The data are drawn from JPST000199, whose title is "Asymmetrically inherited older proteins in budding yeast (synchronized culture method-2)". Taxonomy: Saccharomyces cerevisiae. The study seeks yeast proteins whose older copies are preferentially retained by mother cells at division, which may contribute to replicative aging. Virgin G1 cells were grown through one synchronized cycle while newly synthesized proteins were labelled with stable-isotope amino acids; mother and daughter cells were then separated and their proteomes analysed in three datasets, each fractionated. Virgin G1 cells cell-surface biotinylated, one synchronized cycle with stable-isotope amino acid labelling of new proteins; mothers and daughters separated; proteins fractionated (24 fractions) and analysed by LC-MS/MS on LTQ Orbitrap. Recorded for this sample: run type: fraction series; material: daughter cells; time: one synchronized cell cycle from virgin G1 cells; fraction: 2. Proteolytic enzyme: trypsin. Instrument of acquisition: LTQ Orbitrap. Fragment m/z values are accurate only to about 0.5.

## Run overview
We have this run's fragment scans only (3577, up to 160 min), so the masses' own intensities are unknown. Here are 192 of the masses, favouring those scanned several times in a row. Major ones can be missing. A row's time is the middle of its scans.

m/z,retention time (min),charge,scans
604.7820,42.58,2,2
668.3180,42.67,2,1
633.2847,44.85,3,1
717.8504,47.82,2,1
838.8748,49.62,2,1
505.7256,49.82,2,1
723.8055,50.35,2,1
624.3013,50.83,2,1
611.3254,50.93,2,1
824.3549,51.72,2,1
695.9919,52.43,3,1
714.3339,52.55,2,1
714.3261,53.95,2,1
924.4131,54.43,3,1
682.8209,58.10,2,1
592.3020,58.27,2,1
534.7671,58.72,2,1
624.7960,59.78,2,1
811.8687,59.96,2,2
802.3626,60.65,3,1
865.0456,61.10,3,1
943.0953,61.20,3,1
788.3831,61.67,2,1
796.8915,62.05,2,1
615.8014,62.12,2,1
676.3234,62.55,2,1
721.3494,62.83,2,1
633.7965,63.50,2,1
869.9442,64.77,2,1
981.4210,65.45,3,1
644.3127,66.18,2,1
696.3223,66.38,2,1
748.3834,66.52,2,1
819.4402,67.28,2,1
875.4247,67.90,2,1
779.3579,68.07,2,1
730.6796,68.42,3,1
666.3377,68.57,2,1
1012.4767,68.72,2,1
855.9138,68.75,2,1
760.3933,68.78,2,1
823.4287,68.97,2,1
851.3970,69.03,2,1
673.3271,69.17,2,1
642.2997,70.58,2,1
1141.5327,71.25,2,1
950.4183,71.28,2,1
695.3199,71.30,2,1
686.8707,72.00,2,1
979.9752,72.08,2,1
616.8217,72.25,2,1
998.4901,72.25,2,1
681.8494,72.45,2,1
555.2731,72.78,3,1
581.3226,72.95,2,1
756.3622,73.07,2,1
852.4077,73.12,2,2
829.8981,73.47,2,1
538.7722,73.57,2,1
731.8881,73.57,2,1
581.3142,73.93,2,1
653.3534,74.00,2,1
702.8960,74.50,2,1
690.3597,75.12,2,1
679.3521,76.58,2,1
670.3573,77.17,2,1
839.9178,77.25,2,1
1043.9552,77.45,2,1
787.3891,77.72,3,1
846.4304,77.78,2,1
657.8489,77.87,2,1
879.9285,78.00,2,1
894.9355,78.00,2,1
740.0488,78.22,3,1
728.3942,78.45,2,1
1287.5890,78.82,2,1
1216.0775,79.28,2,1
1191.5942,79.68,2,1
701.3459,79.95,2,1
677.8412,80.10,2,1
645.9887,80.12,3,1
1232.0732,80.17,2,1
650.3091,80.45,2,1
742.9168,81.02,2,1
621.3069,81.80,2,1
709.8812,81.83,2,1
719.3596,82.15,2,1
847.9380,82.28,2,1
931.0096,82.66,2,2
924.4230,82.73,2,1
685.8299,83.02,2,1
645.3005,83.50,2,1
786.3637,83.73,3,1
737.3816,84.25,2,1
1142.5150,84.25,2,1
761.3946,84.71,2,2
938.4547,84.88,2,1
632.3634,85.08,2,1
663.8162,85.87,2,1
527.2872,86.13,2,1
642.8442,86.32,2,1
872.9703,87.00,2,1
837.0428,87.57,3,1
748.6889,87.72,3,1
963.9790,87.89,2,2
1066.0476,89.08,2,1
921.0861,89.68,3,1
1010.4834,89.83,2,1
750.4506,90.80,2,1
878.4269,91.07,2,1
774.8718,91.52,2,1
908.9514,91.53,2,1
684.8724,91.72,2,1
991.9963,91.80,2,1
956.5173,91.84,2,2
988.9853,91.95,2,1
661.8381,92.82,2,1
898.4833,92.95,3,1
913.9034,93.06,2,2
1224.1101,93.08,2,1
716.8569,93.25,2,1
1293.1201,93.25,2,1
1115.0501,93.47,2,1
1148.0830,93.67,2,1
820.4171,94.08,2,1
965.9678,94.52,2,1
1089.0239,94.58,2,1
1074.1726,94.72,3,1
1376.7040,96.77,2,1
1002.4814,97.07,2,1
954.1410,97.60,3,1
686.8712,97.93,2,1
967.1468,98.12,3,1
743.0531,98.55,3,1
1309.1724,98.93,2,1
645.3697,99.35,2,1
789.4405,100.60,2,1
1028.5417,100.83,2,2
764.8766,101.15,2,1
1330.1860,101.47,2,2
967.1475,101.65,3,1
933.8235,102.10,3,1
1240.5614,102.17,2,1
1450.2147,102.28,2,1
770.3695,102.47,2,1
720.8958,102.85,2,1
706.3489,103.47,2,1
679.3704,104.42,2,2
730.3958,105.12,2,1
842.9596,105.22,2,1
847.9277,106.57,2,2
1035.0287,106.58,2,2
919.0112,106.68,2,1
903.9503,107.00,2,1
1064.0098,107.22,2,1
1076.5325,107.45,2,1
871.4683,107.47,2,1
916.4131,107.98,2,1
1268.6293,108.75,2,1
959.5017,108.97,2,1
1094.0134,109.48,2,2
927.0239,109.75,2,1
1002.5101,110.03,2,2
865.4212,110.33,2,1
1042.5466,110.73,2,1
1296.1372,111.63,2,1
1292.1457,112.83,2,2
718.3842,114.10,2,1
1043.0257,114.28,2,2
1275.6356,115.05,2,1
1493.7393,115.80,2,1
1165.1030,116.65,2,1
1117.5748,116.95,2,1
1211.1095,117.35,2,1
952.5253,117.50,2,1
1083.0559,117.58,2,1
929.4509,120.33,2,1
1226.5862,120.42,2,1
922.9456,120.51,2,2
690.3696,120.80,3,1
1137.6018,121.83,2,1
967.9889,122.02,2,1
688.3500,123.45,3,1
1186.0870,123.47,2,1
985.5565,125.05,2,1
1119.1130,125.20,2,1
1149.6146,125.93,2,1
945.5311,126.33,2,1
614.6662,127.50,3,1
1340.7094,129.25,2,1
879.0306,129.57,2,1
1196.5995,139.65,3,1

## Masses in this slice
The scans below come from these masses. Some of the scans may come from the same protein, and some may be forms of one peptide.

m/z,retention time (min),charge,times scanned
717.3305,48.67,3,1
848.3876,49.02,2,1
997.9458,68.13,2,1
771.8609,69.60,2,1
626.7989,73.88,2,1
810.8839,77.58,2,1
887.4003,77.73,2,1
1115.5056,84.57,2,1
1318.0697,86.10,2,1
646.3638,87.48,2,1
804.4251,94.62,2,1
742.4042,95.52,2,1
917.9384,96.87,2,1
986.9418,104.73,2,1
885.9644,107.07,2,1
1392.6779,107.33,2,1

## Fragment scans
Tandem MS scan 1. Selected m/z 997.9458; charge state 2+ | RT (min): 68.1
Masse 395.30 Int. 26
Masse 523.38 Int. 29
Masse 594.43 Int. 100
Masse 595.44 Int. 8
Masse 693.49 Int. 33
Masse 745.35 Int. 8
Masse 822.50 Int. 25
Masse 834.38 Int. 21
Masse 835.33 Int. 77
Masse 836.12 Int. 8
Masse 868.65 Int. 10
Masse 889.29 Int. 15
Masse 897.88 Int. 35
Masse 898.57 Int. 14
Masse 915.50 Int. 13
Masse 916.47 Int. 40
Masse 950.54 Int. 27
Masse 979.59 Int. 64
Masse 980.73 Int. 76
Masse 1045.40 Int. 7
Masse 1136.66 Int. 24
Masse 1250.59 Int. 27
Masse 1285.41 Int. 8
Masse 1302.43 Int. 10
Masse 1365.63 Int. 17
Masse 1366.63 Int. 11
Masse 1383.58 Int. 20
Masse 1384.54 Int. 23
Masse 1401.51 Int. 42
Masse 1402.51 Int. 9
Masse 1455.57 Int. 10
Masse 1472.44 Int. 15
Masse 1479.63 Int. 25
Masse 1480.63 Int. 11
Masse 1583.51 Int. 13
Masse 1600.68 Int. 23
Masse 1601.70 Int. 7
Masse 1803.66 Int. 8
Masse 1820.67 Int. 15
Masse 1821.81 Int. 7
Top candidate: VTWENDNGEQEVAQGYR [very strong, 99%]
Source protein: NADP-specific glutamate dehydrogenase 2 (GDH3, P39708)
Marked peaks:
mz,ion
594.43,y5
1401.51,b12
916.47,b8
897.88,y15^2
693.49,y6
523.38,y4
950.54,y8
1250.59,y11
395.30,y3
1479.63,y13
822.50,y7
1136.66,y10
1384.54,b12-17
1600.68,b14
1383.58,b12-18
1365.63,y12
1820.67,b16
1480.63,y13 13C
1366.63,y12 13C
1302.43,b11
1455.57,b13-17
1402.51,b12 13C
595.44,y5 13C
1803.66,b16-17
745.35,b6
1285.41,b11-17
1821.81,b16 13C
1601.70,b14 13C
1045.40,b9

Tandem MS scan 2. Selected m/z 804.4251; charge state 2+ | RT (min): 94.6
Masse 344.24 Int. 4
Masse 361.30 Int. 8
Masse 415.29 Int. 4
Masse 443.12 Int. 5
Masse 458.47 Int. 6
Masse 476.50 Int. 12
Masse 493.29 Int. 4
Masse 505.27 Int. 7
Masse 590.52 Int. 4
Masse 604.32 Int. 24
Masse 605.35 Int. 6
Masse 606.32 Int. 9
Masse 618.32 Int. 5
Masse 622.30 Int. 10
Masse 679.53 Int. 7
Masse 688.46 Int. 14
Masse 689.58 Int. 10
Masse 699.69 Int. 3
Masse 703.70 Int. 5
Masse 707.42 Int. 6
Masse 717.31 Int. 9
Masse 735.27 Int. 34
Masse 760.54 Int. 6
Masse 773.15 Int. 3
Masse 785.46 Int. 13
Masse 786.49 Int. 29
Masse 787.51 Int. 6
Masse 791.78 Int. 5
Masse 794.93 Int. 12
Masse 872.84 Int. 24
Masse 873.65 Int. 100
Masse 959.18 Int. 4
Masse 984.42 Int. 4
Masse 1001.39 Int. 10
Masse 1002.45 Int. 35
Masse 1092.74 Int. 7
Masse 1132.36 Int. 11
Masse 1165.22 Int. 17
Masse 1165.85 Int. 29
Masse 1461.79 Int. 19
Top candidate: IDDVYEPWNPLIK[+6.0201] [very strong, 99%]
Source protein: Uncharacterized protein YOL098C (YOL098C, Q12496)
Marked peaks:
mz,ion
873.65,y7
1002.45,y8
735.27,b6
1165.85,y9
476.50,y4
1132.36,b9
606.32,b5
717.31,b6-18
361.30,y3-18
458.47,y4-18
707.42,a6
443.12,b4
984.42,y8-18
415.29,a4
590.52,y5
344.24,b3

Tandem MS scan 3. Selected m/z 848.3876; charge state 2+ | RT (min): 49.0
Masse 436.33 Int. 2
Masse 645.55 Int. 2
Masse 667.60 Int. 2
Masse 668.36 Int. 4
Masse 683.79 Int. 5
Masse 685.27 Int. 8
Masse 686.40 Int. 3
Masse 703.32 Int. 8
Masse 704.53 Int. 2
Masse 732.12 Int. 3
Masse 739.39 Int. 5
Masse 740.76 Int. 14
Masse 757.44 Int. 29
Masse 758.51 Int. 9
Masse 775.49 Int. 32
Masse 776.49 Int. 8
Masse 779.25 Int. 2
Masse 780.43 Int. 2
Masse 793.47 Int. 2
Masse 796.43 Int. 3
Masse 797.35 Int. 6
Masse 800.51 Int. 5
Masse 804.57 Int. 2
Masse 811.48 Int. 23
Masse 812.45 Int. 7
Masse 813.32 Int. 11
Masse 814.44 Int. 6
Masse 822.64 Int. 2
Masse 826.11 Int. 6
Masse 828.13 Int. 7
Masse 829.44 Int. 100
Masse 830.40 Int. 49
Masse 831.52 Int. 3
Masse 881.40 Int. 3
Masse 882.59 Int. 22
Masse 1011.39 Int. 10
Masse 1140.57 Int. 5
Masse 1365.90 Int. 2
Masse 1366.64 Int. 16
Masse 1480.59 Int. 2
Top candidate: TNNPEEEPETLDSSK[+6.0201] [strong, 90%]
Source protein: DNA polymerase alpha-binding protein (CTF4, Q01454)
Marked peaks:
mz,ion
882.59,y8
1366.64,y12
740.76,y13^2
1011.39,y9
685.27,b6
797.35,b7-17
1140.57,y10
683.79,y12^2
668.36,b6-17
686.40,b6 13C
796.43,b7-18
1480.59,y13

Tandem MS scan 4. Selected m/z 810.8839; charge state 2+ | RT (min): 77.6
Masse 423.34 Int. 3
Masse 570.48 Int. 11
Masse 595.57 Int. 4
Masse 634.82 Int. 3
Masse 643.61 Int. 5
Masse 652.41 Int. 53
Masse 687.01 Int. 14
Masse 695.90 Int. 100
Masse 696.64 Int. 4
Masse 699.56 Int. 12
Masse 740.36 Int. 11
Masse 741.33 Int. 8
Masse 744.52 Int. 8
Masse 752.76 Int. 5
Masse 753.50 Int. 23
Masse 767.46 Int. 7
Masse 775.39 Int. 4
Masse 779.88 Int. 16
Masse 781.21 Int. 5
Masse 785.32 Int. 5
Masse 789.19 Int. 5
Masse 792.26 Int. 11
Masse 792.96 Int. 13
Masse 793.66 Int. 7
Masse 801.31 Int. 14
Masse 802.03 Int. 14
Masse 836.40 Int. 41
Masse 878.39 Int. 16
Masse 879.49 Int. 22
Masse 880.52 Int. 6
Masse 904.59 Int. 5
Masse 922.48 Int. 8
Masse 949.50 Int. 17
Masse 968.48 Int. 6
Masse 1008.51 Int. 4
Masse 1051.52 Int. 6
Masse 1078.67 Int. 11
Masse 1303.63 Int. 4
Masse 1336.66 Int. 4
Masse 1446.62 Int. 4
Top candidate: DDSPQEIHEFLER[+6.0201] [very strong, 99%]
Source protein: SAGA complex/transcription factor TFIID complex subunit TAF6 (TAF6, P53040)
Marked peaks:
mz,ion
695.90,y11^2
652.41,y10^2
836.40,y6
753.50,y12^2
949.50,y7
687.01,y11-18^2
802.03,parent-18^2
699.56,y5
1078.67,y8
570.48,y4
744.52,y12-18^2
922.48,b8
767.46,b7-18
1051.52,b9
904.59,b8-18
785.32,b7
643.61,y10-18^2
1303.63,y10
423.34,y3

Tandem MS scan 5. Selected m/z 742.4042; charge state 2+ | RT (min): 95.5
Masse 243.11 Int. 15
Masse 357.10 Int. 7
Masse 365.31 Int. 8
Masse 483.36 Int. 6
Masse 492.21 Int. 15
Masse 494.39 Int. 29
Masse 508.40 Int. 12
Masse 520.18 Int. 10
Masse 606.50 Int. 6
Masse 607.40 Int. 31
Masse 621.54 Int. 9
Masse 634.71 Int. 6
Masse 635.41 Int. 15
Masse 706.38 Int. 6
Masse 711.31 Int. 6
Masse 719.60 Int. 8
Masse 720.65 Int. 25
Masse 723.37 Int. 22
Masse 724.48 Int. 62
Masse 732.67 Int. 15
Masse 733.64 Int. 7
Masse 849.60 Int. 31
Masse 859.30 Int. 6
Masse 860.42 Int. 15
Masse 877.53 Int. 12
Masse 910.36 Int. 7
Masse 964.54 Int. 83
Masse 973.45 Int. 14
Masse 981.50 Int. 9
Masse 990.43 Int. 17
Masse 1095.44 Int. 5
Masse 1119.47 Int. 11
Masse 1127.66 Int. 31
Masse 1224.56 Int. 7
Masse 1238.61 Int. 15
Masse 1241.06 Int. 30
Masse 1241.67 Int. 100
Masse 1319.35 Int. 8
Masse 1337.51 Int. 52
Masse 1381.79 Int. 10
Top candidate: IENYDEIIELVK[+6.0201] [very strong, 99%]
Source protein: tRNA ligase (TRL1, P09880)
Marked peaks:
mz,ion
1241.67,y10
964.54,y8
607.40,y5
849.60,y7
1127.66,y9
494.39,y4
720.65,y6
990.43,b8
635.41,b5
860.42,b7-17
492.21,a4
243.11,b2
973.45,b8-17
877.53,b7
1119.47,b9
520.18,b4
621.54,y10^2
365.31,y3
357.10,b3
1224.56,y10-17
859.30,b7-18

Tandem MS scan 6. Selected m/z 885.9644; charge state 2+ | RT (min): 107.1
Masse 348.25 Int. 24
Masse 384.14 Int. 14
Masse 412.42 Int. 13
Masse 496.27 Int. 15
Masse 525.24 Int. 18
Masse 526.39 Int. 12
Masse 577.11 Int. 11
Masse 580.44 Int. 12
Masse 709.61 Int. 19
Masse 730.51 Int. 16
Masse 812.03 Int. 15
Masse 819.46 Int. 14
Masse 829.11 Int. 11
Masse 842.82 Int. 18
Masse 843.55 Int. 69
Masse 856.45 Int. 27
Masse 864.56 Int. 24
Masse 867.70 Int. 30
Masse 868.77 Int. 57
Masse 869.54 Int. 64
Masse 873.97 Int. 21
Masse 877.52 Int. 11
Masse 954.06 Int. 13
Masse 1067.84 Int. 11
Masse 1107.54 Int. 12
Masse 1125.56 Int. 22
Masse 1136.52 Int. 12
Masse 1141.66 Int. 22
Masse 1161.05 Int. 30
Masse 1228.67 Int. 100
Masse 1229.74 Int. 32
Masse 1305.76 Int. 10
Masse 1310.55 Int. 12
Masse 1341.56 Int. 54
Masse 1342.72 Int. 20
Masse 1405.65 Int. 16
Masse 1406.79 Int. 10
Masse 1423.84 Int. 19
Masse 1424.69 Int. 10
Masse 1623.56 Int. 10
Top candidate: ESNVISGDIFELINSK[+6.0201] [strong, 90%]
Source protein: LAS seventeen-binding protein 1 (LSB1, P53281)
Marked peaks:
mz,ion
1228.67,y11
1341.56,y12
1229.74,y11 13C
856.45,y7
1141.66,y10
1342.72,y12 13C
709.61,y6
1423.84,y13-17
525.24,b5-18
580.44,y5
1424.69,y13-17 13C

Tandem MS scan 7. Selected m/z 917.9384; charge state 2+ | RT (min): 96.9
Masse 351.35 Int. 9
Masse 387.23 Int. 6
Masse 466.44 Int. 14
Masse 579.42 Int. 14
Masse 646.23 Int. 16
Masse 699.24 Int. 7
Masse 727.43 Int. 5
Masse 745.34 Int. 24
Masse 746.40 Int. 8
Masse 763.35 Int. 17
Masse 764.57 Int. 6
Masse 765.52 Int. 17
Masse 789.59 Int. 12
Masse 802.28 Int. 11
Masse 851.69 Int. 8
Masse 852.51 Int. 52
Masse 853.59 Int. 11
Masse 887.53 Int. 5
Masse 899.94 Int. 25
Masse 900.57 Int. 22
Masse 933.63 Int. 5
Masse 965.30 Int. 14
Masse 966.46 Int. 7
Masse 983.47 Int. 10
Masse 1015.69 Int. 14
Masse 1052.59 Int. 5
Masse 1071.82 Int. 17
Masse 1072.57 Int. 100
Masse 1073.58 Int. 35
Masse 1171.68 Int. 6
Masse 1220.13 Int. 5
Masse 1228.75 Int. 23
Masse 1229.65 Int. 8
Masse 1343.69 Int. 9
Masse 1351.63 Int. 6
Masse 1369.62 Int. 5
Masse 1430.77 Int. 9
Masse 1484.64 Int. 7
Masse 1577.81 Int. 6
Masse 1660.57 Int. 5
Top candidate: not identified

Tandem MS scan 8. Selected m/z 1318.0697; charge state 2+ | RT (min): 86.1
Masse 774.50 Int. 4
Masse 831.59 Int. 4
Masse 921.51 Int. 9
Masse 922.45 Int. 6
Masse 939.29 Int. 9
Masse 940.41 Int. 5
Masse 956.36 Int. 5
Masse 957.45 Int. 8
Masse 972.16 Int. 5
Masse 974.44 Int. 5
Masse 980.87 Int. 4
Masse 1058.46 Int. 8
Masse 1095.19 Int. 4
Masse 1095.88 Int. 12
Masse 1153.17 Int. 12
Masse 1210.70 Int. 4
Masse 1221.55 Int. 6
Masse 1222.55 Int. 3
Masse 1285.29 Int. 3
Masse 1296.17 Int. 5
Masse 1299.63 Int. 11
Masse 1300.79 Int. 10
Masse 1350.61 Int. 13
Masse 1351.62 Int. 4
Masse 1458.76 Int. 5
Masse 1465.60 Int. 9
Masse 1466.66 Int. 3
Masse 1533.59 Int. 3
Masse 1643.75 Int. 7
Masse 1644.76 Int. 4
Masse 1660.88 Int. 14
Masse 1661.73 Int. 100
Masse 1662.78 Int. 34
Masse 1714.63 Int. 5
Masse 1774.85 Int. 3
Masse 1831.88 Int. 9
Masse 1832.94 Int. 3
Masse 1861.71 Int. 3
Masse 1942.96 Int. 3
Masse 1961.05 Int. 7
Top candidate: TNDDNDEGIPVDEYHFC[+57.0215]QYLGK[+6.0201] [very strong, 99%]
Source protein: Glucan 1,3-beta-glucosidase I/II (EXG1, P23776)
Marked peaks:
mz,ion
1661.73,y13
1662.78,y13 13C
1350.61,y10
1153.17,y19^2
1095.88,y18^2
1465.60,y11
921.51,y7
1831.88,y15
957.45,b9-17
1058.46,y8
1643.75,y13-18
1961.05,y16
1221.55,y9
922.45,y7 13C
974.44,b9
1714.63,b15
956.36,b9-18
1210.70,y20^2
831.59,y13^2
980.87,y16^2
1351.62,y10 13C
774.50,y6
1861.71,b16
1942.96,y16-18
1222.55,y9 13C
1832.94,y15 13C
1466.66,y11 13C
1774.85,y14

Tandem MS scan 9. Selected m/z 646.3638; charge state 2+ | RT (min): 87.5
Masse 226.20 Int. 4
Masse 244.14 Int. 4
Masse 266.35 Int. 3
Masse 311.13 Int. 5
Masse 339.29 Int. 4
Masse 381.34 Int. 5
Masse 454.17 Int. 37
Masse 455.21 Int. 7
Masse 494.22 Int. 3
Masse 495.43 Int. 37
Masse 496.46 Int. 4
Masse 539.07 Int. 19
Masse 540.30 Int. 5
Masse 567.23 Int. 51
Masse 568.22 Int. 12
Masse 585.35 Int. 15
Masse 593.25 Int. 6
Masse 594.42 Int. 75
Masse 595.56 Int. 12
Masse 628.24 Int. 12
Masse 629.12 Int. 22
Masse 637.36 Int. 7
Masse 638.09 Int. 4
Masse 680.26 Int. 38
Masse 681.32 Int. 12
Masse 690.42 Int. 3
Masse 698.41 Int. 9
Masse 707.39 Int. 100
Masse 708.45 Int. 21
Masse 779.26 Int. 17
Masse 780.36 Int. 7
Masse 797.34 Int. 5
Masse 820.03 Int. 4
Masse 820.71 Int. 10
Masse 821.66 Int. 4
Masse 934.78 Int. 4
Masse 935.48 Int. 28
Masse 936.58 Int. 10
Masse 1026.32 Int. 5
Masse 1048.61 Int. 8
Top candidate: ENIDIIVNDLK[+6.0201] [very strong, 99%]
Source protein: Protein SLY1 (SLY1, P22213)
Marked peaks:
mz,ion
707.39,y6
594.42,y5
567.23,b5-18
495.43,y4
454.17,b4-18
935.48,y8
708.45,y6 13C
585.35,b5
595.56,y5 13C
568.22,b5-18 13C
820.71,y7
936.58,y8 13C
698.41,b6
1048.61,y9
637.36,parent-18^2
381.34,y3
797.34,b7
339.29,b3-18
496.46,y4 13C
226.20,b2-18
244.14,b2
821.66,y7 13C
690.42,y6-17
266.35,y2

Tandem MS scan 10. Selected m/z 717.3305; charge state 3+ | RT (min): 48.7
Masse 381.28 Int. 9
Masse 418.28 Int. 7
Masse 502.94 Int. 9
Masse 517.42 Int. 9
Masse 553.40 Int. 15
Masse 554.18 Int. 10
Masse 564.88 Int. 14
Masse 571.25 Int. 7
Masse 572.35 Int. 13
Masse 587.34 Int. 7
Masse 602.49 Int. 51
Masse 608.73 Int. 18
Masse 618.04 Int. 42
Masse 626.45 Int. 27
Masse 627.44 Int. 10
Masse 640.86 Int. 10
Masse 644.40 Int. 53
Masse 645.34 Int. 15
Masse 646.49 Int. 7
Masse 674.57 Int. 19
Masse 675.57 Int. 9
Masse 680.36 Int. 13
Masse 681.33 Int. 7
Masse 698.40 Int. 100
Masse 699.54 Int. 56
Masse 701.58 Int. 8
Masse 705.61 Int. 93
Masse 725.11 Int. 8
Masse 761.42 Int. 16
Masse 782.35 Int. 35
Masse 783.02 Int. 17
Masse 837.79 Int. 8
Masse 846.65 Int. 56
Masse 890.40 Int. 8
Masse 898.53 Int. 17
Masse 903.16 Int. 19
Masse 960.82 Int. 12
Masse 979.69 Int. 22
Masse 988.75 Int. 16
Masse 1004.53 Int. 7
Top candidate: ETDIKDVDETNEDEVKDR [very strong, 99%]
Source protein: Superkiller protein 3 (SKI3, P17883)
Marked peaks:
mz,ion
846.65,y14^2
602.49,y15^3
618.04,y10^2
782.35,y13^2
903.16,y15^2
898.53,b8-18
761.42,y6
988.75,b17^2
553.40,y9^2
564.88,b10-18^2 or y14^3
960.82,y16^2
640.86,y16^3
517.42,y4
502.94,y8^2
381.28,y6^2
890.40,y7
725.11,y12^2
418.28,y3
587.34,b5
1004.53,y8

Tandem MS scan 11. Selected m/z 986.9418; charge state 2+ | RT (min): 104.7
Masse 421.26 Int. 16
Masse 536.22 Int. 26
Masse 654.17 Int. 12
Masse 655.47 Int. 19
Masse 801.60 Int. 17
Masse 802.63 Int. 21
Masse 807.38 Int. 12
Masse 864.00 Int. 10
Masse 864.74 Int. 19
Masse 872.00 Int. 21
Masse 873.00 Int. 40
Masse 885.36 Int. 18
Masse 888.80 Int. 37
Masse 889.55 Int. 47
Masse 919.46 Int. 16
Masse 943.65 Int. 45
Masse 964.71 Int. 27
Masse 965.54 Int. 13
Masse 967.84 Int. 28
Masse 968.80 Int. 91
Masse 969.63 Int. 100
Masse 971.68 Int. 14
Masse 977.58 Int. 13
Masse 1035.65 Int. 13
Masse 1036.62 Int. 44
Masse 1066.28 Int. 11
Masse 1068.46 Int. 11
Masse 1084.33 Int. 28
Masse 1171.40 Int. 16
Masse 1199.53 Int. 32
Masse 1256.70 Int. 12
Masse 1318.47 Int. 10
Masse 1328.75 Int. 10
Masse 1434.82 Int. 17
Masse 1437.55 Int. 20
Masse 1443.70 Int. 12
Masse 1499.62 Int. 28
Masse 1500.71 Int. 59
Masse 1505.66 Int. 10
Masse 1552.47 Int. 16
Top candidate: VEMIGDEYFSFLDNC[+57.0215]K[+6.0201] [very strong, 99%]
Source protein: T-complex protein 1 subunit gamma (CCT3, P39077)
Marked peaks:
mz,ion
1500.71,y12
889.55,y7
1036.62,y8
873.00,y14^2
1199.53,y9
1084.33,b9
802.63,y6
655.47,y5
1171.40,b10
919.46,b8-18
1443.70,y11
807.38,y13^2
864.00,y14-18^2
1318.47,b11
1328.75,y10

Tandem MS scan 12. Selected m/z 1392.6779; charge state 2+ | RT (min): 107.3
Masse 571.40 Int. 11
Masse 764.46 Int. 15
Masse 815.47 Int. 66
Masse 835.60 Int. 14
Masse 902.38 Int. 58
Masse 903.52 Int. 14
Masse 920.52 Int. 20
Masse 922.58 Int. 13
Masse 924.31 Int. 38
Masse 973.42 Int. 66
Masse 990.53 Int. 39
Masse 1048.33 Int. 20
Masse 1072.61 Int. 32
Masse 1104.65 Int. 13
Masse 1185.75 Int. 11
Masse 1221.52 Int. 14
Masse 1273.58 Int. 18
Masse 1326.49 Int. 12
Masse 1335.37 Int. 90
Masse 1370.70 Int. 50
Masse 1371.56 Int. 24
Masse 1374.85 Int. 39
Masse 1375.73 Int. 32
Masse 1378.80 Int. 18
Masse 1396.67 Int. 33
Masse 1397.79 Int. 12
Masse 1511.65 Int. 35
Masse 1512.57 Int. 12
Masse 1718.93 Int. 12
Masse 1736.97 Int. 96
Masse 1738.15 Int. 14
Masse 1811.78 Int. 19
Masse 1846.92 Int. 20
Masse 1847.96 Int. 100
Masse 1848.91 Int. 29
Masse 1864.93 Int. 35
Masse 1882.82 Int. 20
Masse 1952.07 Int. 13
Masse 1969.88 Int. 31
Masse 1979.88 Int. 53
Top candidate: DLNSFLDDQPKDPNLVASPFGGYFK [very strong, 99%]
Source protein: [NU+] prion formation protein 1 (NEW1, Q08972)
Marked peaks:
mz,ion
1736.97,y16
1335.37,y24^2
815.47,y7
973.42,y9
902.38,y8
1979.88,y18
990.53,y18^2
1864.93,y17
1511.65,y14
1396.67,y13
1072.61,y10
1969.88,b18
1048.33,b9
1882.82,b17
920.52,b8
1846.92,y17-18
1811.78,b16
1273.58,b11
903.52,y8 13C
1738.15,y16 13C
1221.52,y22^2
1104.65,y20^2
1512.57,y14 13C
1718.93,y16-18
1397.79,y13 13C
571.40,y5
1185.75,y11

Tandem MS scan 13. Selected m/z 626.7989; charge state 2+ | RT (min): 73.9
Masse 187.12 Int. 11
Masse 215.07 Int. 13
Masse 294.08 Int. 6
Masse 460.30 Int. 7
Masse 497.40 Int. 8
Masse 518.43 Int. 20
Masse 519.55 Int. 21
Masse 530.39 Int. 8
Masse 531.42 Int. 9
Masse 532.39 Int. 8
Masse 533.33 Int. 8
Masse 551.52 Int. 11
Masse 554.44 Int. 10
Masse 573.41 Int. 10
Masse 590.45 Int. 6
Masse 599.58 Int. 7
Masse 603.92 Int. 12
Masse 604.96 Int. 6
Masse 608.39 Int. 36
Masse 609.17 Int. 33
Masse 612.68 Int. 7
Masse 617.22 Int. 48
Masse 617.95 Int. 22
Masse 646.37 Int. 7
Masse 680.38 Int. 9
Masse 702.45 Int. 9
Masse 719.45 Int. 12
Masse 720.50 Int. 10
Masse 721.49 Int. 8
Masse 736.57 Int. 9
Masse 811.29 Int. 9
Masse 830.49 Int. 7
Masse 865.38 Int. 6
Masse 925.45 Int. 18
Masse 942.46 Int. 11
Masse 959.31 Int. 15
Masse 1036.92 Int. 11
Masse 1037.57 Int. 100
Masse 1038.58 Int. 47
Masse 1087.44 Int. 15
Top candidate: VDINMEQEKF [very strong, 99%]
Source protein: Mitochondrial fusion and transport protein UGO1 (UGO1, Q03327)
Marked peaks:
mz,ion
1038.58,y8
617.95,parent-18^2
925.45,y7
959.31,b8
1087.44,b9
215.07,b2
187.12,a2
551.52,y4
942.46,b8-17
573.41,b5
680.38,y5
702.45,b6
811.29,y6
830.49,b7
294.08,y2

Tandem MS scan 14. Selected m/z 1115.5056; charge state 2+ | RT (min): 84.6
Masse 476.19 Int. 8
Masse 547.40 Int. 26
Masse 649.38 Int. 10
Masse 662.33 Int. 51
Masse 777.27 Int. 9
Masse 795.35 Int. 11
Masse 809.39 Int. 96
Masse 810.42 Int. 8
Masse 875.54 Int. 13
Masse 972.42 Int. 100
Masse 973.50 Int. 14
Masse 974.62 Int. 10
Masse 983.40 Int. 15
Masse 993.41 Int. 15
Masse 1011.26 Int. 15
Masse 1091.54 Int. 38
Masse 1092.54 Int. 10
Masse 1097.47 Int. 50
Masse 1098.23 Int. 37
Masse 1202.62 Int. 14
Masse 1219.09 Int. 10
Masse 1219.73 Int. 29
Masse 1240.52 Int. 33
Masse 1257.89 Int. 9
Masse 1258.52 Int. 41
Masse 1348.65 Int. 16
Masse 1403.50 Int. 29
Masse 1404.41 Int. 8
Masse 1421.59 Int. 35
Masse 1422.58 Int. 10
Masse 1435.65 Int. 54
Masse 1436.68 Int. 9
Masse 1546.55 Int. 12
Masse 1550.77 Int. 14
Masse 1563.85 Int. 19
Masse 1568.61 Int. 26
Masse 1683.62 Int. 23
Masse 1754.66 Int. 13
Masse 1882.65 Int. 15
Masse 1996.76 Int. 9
Top candidate: TYTDWQSEQLYFDAQNSK[+6.0201] [strong, 90%]
Source protein: Protein BCH1 (BCH1, Q05029)
Marked peaks:
mz,ion
1435.65,y12
1091.54,y9
1219.73,y10
1563.85,y13
1348.65,y11
1011.26,b8
993.41,b8-18
983.40,a8 or y16^2
1202.62,y10-17
875.54,y14^2
795.35,b6
1092.54,y9 13C
649.38,b5-18
1436.68,y12 13C
777.27,b6-18

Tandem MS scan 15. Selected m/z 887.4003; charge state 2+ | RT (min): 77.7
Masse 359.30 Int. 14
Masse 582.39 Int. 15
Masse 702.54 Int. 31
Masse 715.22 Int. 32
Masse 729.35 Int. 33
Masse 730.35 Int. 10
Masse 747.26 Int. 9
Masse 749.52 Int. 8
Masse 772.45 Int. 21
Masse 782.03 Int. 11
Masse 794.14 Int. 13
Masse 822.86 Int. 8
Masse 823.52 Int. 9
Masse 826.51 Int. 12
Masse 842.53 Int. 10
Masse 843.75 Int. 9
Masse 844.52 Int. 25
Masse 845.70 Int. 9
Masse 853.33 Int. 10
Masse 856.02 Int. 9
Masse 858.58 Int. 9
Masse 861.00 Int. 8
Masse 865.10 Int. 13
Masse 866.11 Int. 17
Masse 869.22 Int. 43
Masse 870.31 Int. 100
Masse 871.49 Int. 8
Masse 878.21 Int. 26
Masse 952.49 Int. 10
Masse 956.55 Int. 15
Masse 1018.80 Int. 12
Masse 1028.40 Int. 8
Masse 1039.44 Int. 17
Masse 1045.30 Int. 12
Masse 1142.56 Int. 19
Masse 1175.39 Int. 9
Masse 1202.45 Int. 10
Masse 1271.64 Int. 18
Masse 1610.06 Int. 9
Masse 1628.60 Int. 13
Top candidate: NSSDVEDANIFSNAYK [strong, 90%]
Source protein: Anaphase-promoting complex subunit 5 (APC5, Q08683)
Marked peaks:
mz,ion
729.35,y6
1142.56,y10
1271.64,y11
582.39,y5
956.55,y8
842.53,y7
747.26,b7
1028.40,b10-17

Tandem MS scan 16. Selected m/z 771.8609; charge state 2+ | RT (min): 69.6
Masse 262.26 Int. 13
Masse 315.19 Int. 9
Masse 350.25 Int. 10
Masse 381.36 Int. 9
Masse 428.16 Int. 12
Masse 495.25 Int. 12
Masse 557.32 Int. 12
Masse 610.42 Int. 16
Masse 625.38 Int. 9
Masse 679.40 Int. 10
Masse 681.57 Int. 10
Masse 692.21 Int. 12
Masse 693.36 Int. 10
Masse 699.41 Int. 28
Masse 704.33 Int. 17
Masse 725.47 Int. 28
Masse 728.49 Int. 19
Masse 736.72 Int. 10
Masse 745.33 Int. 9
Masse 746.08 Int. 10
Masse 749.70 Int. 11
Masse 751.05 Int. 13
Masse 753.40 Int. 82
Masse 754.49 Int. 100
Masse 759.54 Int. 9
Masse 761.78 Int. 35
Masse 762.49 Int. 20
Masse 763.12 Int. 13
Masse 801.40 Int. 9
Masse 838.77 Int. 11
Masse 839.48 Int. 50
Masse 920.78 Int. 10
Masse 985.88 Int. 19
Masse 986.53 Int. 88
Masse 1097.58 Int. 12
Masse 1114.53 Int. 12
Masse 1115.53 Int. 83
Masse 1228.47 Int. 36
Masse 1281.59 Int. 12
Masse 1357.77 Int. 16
Top candidate: GQEIEFNDDNLSR[+6.0201] [very strong, 99%]
Source protein: EKC/KEOPS complex subunit CGI121 (CGI121, Q03705)
Marked peaks:
mz,ion
986.53,y8
1115.53,y9
839.48,y7
1228.47,y10
725.47,y6
704.33,b6
610.42,y5
1357.77,y11
763.12,parent-18^2
557.32,b5
1097.58,y9-18
495.25,y4
428.16,b4
679.40,y11^2
381.36,y3
801.40,b7-17
315.19,b3

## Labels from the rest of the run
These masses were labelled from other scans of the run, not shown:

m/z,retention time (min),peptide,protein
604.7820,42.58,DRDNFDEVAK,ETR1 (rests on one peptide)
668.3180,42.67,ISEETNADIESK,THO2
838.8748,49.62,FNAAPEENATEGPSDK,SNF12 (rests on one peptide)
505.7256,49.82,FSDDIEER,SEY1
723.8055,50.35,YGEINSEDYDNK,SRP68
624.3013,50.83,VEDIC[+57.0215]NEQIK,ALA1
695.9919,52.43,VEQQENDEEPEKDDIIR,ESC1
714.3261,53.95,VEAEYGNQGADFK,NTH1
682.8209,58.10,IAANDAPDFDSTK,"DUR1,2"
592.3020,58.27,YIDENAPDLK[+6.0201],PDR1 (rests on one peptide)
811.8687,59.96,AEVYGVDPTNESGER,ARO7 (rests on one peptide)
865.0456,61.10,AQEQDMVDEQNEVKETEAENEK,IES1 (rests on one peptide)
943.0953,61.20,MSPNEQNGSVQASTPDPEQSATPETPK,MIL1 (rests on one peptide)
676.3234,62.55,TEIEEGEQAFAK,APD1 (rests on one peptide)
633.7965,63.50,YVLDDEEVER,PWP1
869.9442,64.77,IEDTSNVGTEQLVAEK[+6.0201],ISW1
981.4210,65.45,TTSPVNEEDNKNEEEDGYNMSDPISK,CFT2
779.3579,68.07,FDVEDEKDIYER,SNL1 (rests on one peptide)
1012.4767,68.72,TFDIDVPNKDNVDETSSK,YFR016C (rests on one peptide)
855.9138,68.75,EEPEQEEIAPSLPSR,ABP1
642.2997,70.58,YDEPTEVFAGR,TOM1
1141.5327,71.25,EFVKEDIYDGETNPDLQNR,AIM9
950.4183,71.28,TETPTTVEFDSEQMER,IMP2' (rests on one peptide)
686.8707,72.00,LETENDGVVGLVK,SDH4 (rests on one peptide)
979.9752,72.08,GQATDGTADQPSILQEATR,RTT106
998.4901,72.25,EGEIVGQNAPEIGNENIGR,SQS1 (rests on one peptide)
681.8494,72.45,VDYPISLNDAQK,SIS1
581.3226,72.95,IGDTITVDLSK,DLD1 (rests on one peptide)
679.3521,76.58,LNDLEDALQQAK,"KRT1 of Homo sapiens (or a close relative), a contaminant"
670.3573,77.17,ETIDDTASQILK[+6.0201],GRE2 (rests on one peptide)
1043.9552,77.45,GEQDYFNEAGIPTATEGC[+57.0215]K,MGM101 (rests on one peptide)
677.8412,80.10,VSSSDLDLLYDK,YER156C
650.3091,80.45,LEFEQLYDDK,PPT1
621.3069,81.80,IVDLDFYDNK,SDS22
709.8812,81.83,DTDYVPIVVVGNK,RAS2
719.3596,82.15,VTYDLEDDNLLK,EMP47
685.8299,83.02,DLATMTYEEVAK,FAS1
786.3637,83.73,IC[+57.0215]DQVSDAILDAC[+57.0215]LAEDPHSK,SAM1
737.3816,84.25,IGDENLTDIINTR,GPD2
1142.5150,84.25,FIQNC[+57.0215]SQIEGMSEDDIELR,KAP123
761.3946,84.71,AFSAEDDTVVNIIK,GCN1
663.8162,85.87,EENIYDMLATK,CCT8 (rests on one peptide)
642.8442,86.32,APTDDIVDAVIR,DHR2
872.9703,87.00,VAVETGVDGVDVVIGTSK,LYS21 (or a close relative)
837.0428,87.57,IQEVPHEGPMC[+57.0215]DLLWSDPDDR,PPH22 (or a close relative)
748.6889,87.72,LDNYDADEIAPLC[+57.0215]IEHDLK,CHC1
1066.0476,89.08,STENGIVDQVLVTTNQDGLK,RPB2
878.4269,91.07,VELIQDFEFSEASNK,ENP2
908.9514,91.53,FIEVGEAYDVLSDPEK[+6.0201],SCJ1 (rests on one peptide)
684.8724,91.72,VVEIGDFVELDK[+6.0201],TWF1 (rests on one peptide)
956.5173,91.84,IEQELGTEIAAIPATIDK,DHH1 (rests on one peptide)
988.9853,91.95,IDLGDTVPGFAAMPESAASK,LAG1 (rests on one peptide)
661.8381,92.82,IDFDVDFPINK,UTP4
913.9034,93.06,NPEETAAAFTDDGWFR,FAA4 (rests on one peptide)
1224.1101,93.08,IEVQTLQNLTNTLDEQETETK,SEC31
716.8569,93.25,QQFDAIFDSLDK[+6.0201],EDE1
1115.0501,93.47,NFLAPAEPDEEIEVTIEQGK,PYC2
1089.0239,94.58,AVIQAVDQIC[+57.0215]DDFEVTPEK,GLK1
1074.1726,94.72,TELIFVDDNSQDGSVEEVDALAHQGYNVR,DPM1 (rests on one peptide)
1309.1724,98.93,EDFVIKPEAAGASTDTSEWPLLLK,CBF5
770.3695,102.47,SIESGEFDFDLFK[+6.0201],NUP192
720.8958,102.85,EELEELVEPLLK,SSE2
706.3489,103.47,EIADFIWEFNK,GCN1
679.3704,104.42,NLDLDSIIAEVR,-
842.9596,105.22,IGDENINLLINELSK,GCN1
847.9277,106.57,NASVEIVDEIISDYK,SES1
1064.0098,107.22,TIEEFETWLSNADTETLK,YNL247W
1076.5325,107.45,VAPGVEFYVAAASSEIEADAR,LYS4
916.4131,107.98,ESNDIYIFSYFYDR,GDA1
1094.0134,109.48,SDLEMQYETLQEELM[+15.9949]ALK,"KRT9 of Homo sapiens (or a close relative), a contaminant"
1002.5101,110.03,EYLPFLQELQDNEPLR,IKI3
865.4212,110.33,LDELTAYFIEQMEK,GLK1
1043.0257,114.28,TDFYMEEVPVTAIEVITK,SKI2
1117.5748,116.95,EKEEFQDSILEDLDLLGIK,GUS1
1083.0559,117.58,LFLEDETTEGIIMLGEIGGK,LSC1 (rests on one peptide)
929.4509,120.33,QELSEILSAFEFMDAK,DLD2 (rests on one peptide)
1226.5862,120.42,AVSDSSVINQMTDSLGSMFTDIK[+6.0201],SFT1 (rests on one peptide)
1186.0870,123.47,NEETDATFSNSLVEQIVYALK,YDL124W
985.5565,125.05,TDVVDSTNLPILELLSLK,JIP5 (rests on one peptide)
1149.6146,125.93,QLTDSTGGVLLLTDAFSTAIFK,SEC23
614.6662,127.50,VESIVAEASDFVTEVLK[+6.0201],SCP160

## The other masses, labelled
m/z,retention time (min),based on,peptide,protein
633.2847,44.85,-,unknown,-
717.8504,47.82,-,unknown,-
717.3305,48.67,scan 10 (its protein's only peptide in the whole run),ETDIKDVDETNEDEVKDR,SKI3 (rests on one peptide)
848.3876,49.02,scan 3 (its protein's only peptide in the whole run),TNNPEEEPETLDSSK[+6.0201],CTF4 (rests on one peptide)
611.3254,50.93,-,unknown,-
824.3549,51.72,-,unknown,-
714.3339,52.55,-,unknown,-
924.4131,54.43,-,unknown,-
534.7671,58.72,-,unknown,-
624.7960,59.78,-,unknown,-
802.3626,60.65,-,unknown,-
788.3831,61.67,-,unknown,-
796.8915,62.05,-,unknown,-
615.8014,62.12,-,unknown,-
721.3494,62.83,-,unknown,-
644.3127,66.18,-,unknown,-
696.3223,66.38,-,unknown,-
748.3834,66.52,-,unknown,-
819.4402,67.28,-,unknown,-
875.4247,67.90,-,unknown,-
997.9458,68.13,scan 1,VTWENDNGEQEVAQGYR,GDH3
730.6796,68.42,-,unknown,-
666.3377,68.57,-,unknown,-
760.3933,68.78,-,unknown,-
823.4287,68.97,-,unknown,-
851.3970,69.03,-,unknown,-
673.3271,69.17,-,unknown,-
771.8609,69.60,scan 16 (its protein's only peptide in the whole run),GQEIEFNDDNLSR[+6.0201],CGI121 (rests on one peptide)
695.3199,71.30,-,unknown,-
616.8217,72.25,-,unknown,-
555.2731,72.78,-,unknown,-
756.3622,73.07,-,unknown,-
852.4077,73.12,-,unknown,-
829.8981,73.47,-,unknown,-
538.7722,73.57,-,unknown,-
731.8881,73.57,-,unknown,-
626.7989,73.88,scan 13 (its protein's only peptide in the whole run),VDINMEQEKF,UGO1 (rests on one peptide)
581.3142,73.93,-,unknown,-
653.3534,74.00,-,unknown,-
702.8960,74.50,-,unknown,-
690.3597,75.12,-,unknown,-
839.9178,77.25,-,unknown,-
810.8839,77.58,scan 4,DDSPQEIHEFLER[+6.0201],TAF6
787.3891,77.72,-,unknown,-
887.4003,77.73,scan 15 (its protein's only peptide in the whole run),NSSDVEDANIFSNAYK,APC5 (rests on one peptide)
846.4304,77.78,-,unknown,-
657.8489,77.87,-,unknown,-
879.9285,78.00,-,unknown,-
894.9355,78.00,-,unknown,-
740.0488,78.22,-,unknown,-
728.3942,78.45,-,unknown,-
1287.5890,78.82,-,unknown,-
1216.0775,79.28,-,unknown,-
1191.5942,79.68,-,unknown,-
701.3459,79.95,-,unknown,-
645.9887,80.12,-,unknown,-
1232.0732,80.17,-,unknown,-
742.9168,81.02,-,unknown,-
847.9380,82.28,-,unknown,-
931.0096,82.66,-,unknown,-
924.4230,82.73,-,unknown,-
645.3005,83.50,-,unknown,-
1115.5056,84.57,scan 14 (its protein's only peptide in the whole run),TYTDWQSEQLYFDAQNSK[+6.0201],BCH1 (rests on one peptide)
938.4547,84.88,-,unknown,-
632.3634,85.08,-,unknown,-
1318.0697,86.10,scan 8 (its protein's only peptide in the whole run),TNDDNDEGIPVDEYHFC[+57.0215]QYLGK[+6.0201],EXG1 (rests on one peptide)
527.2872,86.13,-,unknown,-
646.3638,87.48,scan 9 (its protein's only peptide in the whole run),ENIDIIVNDLK[+6.0201],SLY1 (rests on one peptide)
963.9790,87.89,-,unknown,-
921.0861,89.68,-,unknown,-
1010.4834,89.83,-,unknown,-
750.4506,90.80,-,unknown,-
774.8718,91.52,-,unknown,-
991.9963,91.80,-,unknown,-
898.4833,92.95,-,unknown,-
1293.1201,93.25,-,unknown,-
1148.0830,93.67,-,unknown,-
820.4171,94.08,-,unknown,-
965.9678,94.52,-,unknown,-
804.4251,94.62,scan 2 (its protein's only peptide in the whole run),IDDVYEPWNPLIK[+6.0201],YOL098C (rests on one peptide)
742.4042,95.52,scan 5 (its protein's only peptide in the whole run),IENYDEIIELVK[+6.0201],TRL1 (rests on one peptide)
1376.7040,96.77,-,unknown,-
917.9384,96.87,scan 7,unknown,-
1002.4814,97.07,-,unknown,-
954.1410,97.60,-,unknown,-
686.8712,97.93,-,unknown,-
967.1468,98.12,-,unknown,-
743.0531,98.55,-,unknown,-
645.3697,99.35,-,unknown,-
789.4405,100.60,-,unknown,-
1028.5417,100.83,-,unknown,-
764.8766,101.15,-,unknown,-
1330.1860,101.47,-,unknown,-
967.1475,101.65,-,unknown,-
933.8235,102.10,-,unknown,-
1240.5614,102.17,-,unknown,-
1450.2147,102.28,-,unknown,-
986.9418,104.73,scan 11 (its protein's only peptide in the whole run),VEMIGDEYFSFLDNC[+57.0215]K[+6.0201],CCT3 (rests on one peptide)
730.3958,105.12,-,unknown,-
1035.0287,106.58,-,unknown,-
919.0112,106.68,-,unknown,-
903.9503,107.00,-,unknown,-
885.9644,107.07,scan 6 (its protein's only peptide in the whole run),ESNVISGDIFELINSK[+6.0201],LSB1 (rests on one peptide)
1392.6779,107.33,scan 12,DLNSFLDDQPKDPNLVASPFGGYFK,NEW1
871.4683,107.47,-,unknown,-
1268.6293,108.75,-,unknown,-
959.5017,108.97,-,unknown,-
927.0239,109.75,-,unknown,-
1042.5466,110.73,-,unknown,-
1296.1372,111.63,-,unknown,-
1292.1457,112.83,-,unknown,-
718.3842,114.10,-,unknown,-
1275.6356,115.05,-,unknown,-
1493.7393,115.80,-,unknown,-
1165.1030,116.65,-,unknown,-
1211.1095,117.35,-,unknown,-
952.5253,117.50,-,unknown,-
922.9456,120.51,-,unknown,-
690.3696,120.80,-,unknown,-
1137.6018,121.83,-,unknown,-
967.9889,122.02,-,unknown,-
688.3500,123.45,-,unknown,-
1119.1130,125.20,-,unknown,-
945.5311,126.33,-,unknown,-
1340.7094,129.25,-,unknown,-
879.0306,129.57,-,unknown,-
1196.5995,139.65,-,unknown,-